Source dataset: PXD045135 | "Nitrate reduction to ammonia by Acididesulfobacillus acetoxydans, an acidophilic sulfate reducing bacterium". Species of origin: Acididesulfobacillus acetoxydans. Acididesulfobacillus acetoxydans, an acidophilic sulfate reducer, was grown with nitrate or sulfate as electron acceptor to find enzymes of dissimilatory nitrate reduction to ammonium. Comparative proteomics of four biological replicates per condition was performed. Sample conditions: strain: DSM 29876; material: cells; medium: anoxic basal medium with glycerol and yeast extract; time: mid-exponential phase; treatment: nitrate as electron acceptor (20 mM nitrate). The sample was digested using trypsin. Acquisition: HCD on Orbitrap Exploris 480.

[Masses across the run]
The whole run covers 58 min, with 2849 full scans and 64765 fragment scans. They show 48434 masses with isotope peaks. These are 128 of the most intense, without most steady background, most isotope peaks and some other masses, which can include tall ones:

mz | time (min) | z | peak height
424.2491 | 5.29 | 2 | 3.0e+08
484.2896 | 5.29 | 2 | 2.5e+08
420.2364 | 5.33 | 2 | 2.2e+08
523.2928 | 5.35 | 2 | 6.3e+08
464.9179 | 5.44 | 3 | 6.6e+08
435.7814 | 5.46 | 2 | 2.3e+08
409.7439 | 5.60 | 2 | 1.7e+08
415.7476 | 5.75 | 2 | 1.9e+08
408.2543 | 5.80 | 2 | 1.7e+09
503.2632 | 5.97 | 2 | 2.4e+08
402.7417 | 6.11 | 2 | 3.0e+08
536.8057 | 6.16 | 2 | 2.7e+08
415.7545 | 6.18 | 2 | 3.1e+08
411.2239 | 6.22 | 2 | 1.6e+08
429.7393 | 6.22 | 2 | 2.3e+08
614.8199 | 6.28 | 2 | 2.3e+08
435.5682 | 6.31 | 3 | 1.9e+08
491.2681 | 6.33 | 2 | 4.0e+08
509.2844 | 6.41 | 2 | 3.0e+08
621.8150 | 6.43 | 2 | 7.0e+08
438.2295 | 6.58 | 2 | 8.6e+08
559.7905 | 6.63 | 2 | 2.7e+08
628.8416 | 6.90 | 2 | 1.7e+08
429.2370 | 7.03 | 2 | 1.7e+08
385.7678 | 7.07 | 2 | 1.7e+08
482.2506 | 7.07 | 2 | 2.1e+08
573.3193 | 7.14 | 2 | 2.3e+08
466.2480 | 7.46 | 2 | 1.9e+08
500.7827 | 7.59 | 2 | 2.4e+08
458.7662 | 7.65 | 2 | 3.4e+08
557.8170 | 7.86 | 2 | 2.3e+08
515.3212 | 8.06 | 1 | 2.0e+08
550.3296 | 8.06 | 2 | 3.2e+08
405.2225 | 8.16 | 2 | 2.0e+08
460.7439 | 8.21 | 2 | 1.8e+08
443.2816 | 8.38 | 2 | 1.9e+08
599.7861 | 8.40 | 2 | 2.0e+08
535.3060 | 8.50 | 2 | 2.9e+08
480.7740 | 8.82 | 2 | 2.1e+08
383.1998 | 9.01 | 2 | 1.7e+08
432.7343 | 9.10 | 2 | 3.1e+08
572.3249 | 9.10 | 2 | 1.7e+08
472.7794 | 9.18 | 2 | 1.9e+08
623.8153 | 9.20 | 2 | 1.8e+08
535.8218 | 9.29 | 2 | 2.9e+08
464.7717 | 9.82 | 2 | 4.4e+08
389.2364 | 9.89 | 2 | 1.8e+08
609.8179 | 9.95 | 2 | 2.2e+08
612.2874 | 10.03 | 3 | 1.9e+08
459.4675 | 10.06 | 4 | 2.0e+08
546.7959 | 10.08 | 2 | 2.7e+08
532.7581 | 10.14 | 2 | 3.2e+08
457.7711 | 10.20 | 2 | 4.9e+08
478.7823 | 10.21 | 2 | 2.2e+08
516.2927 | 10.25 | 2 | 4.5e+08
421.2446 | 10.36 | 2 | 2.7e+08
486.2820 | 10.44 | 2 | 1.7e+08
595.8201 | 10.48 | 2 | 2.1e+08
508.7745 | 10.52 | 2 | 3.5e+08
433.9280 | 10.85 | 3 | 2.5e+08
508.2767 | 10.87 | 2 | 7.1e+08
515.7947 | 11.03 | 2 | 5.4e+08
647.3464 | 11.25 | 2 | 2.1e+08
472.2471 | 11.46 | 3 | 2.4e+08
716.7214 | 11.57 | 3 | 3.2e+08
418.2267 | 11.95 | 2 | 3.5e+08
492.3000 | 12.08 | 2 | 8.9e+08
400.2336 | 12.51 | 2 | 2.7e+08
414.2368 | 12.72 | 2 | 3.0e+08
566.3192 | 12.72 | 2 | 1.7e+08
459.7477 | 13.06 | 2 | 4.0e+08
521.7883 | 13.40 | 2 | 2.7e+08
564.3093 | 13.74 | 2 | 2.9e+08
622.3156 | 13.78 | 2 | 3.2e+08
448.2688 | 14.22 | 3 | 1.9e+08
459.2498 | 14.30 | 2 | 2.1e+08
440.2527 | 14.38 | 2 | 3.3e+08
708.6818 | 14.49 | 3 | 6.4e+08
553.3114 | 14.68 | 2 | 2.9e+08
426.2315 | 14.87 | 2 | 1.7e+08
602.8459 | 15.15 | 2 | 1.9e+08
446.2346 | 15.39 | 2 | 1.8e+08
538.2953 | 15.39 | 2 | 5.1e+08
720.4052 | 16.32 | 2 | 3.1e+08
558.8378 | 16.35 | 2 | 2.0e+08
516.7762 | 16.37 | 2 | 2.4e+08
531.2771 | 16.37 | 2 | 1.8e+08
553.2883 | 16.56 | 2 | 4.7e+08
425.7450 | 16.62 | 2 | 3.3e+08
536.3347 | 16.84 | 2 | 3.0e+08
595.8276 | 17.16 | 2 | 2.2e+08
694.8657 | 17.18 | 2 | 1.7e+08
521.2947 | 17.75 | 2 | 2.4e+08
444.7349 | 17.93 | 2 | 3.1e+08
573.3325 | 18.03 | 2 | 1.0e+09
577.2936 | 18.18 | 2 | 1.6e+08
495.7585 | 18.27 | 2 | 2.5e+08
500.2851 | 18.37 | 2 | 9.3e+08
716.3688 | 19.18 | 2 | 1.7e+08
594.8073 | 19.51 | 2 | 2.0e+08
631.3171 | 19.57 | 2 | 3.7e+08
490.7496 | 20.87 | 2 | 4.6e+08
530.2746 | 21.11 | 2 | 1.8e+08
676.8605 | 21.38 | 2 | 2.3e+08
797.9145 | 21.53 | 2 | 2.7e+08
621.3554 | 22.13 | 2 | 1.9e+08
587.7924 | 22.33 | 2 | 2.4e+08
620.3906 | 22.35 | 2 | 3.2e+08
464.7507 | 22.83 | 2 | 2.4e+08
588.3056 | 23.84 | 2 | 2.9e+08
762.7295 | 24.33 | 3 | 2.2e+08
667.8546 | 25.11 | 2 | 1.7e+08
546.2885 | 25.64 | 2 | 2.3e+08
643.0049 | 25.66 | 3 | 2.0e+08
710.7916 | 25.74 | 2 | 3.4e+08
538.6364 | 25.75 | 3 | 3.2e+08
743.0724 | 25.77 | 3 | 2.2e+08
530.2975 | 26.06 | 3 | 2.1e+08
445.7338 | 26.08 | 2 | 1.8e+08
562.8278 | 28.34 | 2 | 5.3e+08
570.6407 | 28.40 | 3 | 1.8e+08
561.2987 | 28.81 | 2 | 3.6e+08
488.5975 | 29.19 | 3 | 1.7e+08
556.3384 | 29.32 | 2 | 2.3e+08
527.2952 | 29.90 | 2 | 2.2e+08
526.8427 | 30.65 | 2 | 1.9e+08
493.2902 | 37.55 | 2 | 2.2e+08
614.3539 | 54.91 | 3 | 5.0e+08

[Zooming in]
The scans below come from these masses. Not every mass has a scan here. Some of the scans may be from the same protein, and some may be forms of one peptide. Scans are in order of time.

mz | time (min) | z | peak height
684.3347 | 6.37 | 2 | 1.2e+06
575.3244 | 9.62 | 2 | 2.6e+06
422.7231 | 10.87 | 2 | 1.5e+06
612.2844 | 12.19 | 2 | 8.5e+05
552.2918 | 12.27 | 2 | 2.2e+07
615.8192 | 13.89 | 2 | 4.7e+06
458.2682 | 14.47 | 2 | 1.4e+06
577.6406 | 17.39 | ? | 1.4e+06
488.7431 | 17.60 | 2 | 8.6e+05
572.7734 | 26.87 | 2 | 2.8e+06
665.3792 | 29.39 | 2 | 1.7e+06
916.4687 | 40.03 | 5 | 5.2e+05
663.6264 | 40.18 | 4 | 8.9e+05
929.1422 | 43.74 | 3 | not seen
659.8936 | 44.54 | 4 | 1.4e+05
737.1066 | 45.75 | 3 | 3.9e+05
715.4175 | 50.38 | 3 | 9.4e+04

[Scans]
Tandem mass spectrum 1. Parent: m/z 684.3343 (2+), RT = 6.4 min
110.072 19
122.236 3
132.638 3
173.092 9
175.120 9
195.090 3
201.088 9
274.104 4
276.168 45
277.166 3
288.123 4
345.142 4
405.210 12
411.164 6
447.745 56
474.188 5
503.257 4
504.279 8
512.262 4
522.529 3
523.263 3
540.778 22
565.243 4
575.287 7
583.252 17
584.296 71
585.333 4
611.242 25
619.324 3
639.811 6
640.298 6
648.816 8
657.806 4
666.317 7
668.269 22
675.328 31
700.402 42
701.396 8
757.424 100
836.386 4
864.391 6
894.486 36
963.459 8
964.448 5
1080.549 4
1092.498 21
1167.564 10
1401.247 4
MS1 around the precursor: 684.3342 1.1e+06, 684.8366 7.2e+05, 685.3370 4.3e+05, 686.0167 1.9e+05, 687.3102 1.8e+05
Interpretation: AESGEHGPVVETR
Confidence: 99%
From: Aldose 1-/Glucose-6-phosphate 1-epimerase (DEACI_1456, A0A8S0VWF2)
Ions assigned: H immonium 110.072; a2 173.092; y1 175.120; internal HG 195.090; b2 201.088; internal ESG 274.104; y2 276.168; b3 288.123; b4 345.142; y3 405.210; internal SGEH 411.164; y8++ 447.745; b5 474.188; y9-H2O++ 503.257; y4 504.279; y9++ 512.262; y10++ 540.778; y11-H2O++ 575.287; a6 583.252; y11++ 584.296; y5-H2O 585.333; b6 611.242; y12-H2O++ 639.811; y12-NH3++ 640.298; y12++ 648.816; b7 668.269; precursor-H2O++ 675.328; y6 700.402; y7 757.424; b9 864.391; y8 894.486; b10 963.459; y10 1080.549; b11 1092.498; y11 1167.564

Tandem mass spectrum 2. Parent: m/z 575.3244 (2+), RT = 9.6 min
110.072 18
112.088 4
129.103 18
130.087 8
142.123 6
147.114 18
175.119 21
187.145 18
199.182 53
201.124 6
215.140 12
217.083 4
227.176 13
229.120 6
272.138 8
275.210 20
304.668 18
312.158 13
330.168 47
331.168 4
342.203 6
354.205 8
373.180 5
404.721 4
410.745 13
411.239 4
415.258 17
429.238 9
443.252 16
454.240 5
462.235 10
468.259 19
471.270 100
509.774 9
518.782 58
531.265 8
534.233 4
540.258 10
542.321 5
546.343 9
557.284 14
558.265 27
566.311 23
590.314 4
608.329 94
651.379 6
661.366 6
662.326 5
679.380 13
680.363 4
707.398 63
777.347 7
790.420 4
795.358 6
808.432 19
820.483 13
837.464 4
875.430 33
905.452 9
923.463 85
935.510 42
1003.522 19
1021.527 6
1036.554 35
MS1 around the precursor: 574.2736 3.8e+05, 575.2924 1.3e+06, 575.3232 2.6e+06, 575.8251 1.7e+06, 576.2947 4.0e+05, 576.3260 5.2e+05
Interpretation: ITDIVHPAQR
Confidence: 99%
From: Flagellar motor switch FliN/Type III secretion HrcQb (DEACI_0262, A0A8S0X717)
Ions assigned: H immonium 110.072; R-NH3 immonium 112.088; y1 175.119; a2 187.145; internal DI-CO 201.124; b2 215.140; internal TD 217.083; internal DI 229.120; y5++ 304.668; b3-H2O 312.158; b3 330.168; y6++ 354.205; y7++ 410.745; a4 415.258; internal TDIV 429.238; b4 443.252; y4-NH3 454.240; y8++ 468.259; y4 471.270; y9-H2O++ 509.774; y9++ 518.782; b5 542.321; y5 608.329; b6-H2O 661.366; b6 679.380; y6 707.398; y7 820.483; y8 935.510; y9 1036.554
Further peaks fit a co-eluting peptide: IIDFDRDKK/2 at m/z 575.32, with y1 147.114; b2 227.176; y2 275.210; b3 342.203; y6 808.432; b7 875.430; y7 923.463; b8 1003.522

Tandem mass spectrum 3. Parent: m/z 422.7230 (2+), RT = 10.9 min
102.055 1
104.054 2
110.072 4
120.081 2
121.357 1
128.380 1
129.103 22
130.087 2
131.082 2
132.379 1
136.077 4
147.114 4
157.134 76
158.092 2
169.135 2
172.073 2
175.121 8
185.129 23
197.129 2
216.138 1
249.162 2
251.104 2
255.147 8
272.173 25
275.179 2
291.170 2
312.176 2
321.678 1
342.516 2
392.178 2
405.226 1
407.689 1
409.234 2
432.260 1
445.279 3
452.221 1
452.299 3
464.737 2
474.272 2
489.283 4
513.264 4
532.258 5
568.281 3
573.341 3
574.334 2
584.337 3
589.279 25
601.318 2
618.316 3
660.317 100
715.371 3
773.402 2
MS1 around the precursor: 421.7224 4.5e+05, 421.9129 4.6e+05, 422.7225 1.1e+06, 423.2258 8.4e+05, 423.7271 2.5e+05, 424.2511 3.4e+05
Interpretation: AIAGMEPR
Confidence: 99%
From: 4-hydroxybutyryl-CoA dehydratase/vinylacetyl-CoA-Delta-isomerase (DEACI_1870, A0A8S0XWR9)
Ions assigned: E immonium 102.055; M immonium 104.054; a2 157.134; y1-NH3 158.092; y1 175.121; b2 185.129; y2-NH3 255.147; y2 272.173; y4 532.258; y5 589.279; y6 660.317; y7 773.402

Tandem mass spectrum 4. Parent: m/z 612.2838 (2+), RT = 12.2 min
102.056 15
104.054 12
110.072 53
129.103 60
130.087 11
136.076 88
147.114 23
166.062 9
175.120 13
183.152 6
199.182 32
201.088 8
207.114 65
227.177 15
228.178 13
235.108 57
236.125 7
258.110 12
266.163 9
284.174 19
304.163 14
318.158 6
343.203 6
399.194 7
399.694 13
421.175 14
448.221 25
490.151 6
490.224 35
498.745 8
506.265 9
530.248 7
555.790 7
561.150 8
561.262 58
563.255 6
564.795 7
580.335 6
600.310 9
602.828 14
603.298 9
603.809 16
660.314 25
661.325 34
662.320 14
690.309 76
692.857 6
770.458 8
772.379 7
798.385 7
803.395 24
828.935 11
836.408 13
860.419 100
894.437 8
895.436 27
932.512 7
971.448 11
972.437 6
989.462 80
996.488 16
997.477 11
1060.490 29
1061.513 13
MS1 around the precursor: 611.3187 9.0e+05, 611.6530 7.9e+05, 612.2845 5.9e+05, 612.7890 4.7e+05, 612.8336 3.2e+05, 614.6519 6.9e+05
Interpretation: YAEGLEAGEER
Confidence: 99%
From: CRISPR-associated HD domain protein (DEACI_0124, A0A8S0WQS3)
Ions assigned: E immonium 102.056; Y immonium 136.076; y1 175.120; internal AE 201.088; a2 207.114; b2 235.108; internal AEG 258.110; y2 304.163; b4 421.175; y4 490.224; y5 561.262; y6 690.309; y7 803.395; y8 860.419; y9-H2O 971.448; y9-NH3 972.437; y9 989.462; y10 1060.490

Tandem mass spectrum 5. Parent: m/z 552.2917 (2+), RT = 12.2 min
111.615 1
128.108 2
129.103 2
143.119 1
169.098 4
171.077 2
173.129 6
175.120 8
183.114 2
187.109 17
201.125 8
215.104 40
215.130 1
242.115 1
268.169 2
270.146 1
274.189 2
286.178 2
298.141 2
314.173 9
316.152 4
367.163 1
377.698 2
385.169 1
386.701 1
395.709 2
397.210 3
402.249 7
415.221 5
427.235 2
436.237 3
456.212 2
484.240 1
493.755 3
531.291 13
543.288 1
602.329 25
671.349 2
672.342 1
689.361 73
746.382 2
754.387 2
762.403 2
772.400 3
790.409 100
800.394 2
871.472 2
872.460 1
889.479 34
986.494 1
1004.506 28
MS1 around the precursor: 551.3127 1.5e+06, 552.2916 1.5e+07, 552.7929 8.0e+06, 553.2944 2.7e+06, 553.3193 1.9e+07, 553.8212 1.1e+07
Interpretation: VDVTSAEQVR
Confidence: 99%
From: Flagellar motor switch FliN/Type III secretion HrcQb (DEACI_0262, A0A8S0X717)
Ions assigned: internal VT-CO 173.129; y1 175.120; internal VT-H2O 183.114; a2 187.109; internal VT 201.125; b2 215.104; y2 274.189; a3 286.178; internal DVT-H2O 298.141; b3 314.173; internal DVT 316.152; y7-H2O++ 386.701; y7++ 395.709; b4-H2O 397.210; y3 402.249; b4 415.221; y8-H2O++ 436.237; b5-H2O 484.240; y9-H2O++ 493.755; y4 531.291; precursor-H2O++ 543.288; y5 602.329; y6-H2O 671.349; y6 689.361; y7-H2O 772.400; y7 790.409; y8-H2O 871.472; y8-NH3 872.460; y8 889.479; y9-H2O 986.494; y9 1004.506

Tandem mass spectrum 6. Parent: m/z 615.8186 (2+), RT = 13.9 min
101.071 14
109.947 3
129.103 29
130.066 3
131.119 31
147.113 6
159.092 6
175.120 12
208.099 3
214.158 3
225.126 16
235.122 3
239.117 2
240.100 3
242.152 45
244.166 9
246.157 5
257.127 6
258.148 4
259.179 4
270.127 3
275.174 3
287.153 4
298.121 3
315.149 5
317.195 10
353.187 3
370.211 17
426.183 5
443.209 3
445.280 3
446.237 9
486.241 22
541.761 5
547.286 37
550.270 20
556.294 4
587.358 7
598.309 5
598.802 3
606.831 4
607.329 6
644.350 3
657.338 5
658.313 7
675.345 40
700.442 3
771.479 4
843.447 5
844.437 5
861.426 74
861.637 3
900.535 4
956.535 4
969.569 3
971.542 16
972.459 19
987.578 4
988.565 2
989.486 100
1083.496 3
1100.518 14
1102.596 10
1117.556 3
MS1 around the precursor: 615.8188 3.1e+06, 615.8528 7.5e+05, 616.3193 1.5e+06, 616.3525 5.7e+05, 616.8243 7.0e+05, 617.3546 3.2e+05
Interpretation: LQQWQTEAAR
Confidence: 99%
From: AAA ATPase central domain protein (DEACI_2569, A0A8S0W3Q4)
Ions assigned: Q immonium 101.071; W immonium 159.092; y1 175.120; a2 214.158; b2-NH3 225.126; b2 242.152; y2 246.157; internal QQ 257.127; internal QW-CO 287.153; internal QW 315.149; y3 317.195; b3-NH3 353.187; b3 370.211; internal QQW 443.209; y4 446.237; y8-H2O++ 486.241; y5 547.286; y9-H2O++ 550.270; b4 556.294; y6-H2O 657.338; y6-NH3 658.313; y6 675.345; y7 861.426; y8-NH3 972.459; y8 989.486; y9-NH3 1100.518
Further peaks fit a co-eluting peptide: KMAEAIAAGIQK/2 at m/z 615.85, with y1 147.113; y2 275.174; y4 445.280; y6 587.358; b6 644.350; y7 700.442; y8 771.479; b9 843.447; b10 956.535; y11 1102.596

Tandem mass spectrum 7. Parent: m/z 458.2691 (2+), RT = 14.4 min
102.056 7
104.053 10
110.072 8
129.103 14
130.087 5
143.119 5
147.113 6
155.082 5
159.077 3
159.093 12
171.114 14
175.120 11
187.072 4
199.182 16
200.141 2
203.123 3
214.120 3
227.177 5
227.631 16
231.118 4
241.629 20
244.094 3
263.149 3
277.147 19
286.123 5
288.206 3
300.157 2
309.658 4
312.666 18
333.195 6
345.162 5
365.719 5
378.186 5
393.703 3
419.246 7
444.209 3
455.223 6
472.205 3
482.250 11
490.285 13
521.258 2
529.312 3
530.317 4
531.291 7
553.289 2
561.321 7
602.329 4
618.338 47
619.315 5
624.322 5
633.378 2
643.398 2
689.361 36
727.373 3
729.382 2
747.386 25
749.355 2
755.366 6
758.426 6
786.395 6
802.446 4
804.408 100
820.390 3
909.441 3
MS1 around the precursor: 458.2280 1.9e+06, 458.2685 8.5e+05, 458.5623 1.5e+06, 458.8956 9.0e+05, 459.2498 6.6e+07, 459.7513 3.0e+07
Interpretation: ILSALNER
Confidence: 65%
Runners-up: LLSAGGIER 15%
Ions assigned under the best match: E immonium 102.056; y1 175.120; a2 199.182; b2 227.177; y4 531.291; y5 602.329; y6 689.361; y7 802.446
Further peaks fit a co-eluting peptide: RTSHAAMPGMWK/3 at m/z 458.23, with y1 147.113; y2 333.195; b4 482.250; y4 521.258; b5 553.289; b6 624.322; y6 749.355; b7 755.366; y7 820.390; b9 909.441

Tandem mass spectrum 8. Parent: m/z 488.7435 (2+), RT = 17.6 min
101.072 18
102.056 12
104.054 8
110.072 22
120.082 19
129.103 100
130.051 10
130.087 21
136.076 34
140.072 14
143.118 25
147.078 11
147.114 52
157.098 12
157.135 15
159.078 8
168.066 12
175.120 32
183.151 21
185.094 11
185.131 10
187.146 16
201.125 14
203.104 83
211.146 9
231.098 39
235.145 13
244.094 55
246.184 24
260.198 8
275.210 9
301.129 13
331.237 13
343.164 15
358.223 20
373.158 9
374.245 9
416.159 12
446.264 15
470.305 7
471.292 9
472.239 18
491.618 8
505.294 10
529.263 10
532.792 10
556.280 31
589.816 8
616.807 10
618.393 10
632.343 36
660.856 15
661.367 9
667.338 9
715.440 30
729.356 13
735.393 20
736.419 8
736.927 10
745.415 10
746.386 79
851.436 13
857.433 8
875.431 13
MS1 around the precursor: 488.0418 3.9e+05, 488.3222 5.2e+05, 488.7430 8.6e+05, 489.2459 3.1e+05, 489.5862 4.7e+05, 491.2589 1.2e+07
Interpretation: TENWDAIK
Confidence: 99%
From: AAA ATPase central domain protein (DEACI_2569, A0A8S0W3Q4)
Ions assigned: E immonium 102.056; y1-H2O 129.103; y1-NH3 130.087; y1 147.114; a2 203.104; b2 231.098; y2 260.198; y3 331.237; internal NWD 416.159; y4 446.264; y5 632.343; y6-NH3 729.356; y6 746.386; y7 875.431

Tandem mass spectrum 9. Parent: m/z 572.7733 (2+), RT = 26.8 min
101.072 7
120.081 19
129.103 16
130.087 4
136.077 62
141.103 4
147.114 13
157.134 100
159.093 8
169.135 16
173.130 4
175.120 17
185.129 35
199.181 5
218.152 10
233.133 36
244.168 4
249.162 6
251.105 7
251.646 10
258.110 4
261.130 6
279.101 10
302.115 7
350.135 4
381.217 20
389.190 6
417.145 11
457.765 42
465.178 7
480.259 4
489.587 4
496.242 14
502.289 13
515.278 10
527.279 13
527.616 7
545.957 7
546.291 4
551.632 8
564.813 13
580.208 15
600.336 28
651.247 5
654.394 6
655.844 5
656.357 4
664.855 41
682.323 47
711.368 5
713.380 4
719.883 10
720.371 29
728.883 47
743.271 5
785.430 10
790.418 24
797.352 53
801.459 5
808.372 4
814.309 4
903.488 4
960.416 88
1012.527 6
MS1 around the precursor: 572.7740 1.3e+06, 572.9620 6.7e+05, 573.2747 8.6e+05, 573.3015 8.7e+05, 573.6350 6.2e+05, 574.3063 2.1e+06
Interpretation: ALYDWDYAK
Confidence: 99%
From: AAA ATPase central domain protein (DEACI_2569, A0A8S0W3Q4)
Ions assigned: y1-H2O 129.103; y1-NH3 130.087; Y immonium 136.077; y1 147.114; a2 157.134; W immonium 159.093; b2 185.129; y2 218.152; internal YD-CO 251.105; internal YD 279.101; internal DW 302.115; internal DYA 350.135; y3 381.217; internal DWD 417.145; internal YDW 465.178; y4 496.242; internal YDWD 580.208; y5 682.323; y6 797.352; y7 960.416

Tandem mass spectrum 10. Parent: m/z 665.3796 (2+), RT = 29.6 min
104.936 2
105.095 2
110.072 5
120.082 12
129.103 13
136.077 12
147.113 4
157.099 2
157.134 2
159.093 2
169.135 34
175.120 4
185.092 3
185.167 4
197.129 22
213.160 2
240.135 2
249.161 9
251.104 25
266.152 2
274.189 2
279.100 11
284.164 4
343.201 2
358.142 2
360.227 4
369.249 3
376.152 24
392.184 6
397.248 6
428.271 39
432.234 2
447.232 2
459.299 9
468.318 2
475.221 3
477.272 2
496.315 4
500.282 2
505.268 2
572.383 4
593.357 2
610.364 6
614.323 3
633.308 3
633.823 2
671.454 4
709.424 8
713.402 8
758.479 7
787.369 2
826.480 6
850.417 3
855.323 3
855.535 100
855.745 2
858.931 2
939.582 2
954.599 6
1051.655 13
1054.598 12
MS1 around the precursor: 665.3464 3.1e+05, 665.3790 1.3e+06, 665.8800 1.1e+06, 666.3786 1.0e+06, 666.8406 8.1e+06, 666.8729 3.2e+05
Interpretation: DYPVPSVIVNVK
Confidence: 99%
From: Flagellar motor switch FliN/Type III secretion HrcQb (DEACI_0262, A0A8S0X717)
Ions assigned: y1-H2O 129.103; Y immonium 136.077; y1 147.113; internal PS-CO 157.099; internal PV-CO 169.135; internal PS 185.092; internal VI-CO 185.167; internal PV 197.129; internal VI 213.160; a2 251.104; internal VPS-H2O 266.152; b2 279.100; internal VPS 284.164; y3-NH3 343.201; b3-H2O 358.142; y3 360.227; b3 376.152; internal PSVI 397.248; y8++ 428.271; y4 459.299; b4 475.221; internal PSVIV 496.315; y5 572.383; internal PSVIVN 610.364; y6 671.454; y7 758.479; y8 855.535; y9 954.599; y10 1051.655
Further peaks fit a co-eluting peptide: YIDLIVNPEVR/2 at m/z 665.88, with y1 175.120; y2 274.189; b3 392.184; y4 500.282; b4 505.268; y6 713.402; y7 826.480; y9 1054.598

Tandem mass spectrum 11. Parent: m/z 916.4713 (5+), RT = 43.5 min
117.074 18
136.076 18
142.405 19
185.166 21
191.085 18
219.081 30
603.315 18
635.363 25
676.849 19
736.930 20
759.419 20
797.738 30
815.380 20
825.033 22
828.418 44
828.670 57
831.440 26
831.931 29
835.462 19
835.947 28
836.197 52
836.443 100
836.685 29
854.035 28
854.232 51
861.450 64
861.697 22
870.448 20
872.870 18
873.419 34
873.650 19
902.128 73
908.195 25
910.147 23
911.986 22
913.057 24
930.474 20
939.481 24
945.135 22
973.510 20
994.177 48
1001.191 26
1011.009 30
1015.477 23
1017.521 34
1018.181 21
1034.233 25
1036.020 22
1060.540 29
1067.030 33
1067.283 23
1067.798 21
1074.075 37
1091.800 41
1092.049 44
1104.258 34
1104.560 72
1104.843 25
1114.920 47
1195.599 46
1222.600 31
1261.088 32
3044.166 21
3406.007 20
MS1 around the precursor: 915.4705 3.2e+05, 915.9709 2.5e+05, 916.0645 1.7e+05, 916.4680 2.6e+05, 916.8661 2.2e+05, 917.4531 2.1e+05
Interpretation: not identified

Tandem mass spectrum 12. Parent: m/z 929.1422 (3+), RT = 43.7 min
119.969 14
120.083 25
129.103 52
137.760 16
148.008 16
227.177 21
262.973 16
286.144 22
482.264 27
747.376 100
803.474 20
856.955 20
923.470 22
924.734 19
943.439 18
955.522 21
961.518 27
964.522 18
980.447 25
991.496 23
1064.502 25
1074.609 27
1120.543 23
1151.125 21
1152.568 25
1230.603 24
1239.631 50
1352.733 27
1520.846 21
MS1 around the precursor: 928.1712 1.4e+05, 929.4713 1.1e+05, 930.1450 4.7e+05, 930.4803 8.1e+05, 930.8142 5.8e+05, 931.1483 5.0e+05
Interpretation: unknown

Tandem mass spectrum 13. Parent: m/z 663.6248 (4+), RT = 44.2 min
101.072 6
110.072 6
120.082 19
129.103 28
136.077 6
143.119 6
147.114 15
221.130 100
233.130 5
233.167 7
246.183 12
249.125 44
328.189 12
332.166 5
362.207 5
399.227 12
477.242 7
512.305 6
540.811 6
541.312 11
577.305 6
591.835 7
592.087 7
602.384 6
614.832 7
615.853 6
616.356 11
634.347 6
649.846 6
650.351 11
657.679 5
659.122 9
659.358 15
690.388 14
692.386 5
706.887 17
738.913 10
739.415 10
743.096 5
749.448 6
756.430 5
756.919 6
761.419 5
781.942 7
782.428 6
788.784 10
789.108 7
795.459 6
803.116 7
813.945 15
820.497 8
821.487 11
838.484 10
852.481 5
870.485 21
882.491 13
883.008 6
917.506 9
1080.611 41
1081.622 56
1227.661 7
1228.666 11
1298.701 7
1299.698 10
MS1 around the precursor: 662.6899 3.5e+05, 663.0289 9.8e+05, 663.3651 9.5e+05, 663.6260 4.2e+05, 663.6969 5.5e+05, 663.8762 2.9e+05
Interpretation: not identified

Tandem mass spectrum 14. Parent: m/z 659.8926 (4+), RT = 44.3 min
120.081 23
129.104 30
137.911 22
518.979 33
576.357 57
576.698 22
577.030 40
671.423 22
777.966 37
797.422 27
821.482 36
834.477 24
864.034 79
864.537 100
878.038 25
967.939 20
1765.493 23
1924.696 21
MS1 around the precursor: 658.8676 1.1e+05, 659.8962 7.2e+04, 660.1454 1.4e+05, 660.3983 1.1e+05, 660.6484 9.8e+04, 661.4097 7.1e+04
Interpretation: QQLALDQLPGTLAVLLKYPKDLAK
Confidence: 60%
From: AAA ATPase central domain protein (DEACI_2569, A0A8S0W3Q4), if the peptide is right
Ions assigned: y1-H2O 129.104; y16+++ 576.357; y12-NH3++ 671.423; b7 797.422; y7 834.477; y16++ 864.034; y16++ isotope 864.537

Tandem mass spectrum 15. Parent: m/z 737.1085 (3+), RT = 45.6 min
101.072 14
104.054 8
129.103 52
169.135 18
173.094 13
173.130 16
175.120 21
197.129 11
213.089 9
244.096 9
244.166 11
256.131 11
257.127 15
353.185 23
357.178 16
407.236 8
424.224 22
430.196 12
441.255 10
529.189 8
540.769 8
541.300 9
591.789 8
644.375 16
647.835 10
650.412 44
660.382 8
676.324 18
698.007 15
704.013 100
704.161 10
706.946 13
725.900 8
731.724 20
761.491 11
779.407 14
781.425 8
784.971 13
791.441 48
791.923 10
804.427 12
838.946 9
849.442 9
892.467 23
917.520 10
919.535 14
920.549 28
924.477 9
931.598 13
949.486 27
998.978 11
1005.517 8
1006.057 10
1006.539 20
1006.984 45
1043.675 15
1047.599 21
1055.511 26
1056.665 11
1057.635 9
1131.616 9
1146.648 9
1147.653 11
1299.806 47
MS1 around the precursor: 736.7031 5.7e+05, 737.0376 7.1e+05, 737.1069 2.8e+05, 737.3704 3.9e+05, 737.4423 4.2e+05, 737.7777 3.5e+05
Interpretation: QQLALDQLPGTLAVLLKYPK
Confidence: 90%
From: AAA ATPase central domain protein (DEACI_2569, A0A8S0W3Q4)
Ions assigned: a1 101.072; y1-H2O 129.103; y2 244.166; internal PGT 256.131; b2 257.127; b3-NH3 353.185; internal LDQ 357.178; y3 407.236; b4-NH3 424.224; y12++ 650.412; y13++ 706.946; y6 761.491; b7-H2O 779.407; y17++ 920.549; y8 931.598; y12 1299.806
Further peaks fit a co-eluting peptide: VPDNSDMMTAVQKFENLLR/3 at m/z 736.70, with y1 175.120; b2 197.129; y5 644.375; y6 791.441; y7 919.535; y8 1047.599

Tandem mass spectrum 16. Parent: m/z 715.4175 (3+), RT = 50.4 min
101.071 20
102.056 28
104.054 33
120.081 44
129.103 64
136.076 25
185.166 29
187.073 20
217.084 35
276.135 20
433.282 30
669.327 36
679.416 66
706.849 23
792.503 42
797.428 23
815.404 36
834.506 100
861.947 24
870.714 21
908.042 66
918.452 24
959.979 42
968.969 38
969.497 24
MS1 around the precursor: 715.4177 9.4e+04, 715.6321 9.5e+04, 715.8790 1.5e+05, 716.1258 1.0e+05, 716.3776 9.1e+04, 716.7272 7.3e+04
Interpretation: TDLFGAEFLLARPLLQAIR
Confidence: 60%
From: AAA ATPase central domain protein (DEACI_2569, A0A8S0W3Q4), if the peptide is right
Ions assigned: Q immonium 101.071; E immonium 102.056; F immonium 120.081; b2 217.084; internal FGA 276.135; y15++ 834.506; y16++ 908.042

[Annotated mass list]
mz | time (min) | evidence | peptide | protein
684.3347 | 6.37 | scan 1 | AESGEHGPVVETR | Aldose 1-/Glucose-6-phosphate 1-epimerase (A0A8S0VWF2)
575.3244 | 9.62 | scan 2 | ITDIVHPAQR | Flagellar motor switch FliN/Type III secretion HrcQb (A0A8S0X717)
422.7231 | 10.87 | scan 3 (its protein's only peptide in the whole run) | AIAGMEPR | 4-hydroxybutyryl-CoA dehydratase/vinylacetyl-CoA-Delta-isomerase (A0A8S0XWR9) (rests on one peptide)
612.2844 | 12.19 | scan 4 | YAEGLEAGEER | CRISPR-associated HD domain protein (A0A8S0WQS3)
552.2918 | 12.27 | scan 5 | VDVTSAEQVR | Flagellar motor switch FliN/Type III secretion HrcQb (A0A8S0X717)
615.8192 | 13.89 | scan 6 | LQQWQTEAAR | AAA ATPase central domain protein (A0A8S0W3Q4)
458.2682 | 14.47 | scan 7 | ILSALNER (uncertain) | -
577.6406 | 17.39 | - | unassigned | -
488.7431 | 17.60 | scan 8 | TENWDAIK | AAA ATPase central domain protein (A0A8S0W3Q4)
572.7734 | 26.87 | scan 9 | ALYDWDYAK | AAA ATPase central domain protein (A0A8S0W3Q4)
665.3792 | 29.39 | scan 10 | DYPVPSVIVNVK | Flagellar motor switch FliN/Type III secretion HrcQb (A0A8S0X717)
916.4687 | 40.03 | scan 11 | unassigned | -
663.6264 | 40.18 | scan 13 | unassigned | -
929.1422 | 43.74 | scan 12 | unassigned | -
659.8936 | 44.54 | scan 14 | QQLALDQLPGTLAVLLKYPKDLAK (uncertain) | AAA ATPase central domain protein (A0A8S0W3Q4), if the peptide is right
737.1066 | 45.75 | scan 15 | QQLALDQLPGTLAVLLKYPK | AAA ATPase central domain protein (A0A8S0W3Q4)
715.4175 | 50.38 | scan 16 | TDLFGAEFLLARPLLQAIR (uncertain) | AAA ATPase central domain protein (A0A8S0W3Q4), if the peptide is right

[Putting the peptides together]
- Scans 2, 5 and 10: 3 peptides of Flagellar motor switch FliN/Type III secretion HrcQb (DEACI_0262, A0A8S0X717). These scans cover residues 72-81, 83-94 and 422-431 of its 436 residues.
- Scans 6, 8, 9 and 15: 4 peptides of AAA ATPase central domain protein (DEACI_2569, A0A8S0W3Q4). These scans cover residues 76-84, 94-101, 252-271 and 280-289 of its 294 residues. Scans 14 and 16 may belong here too.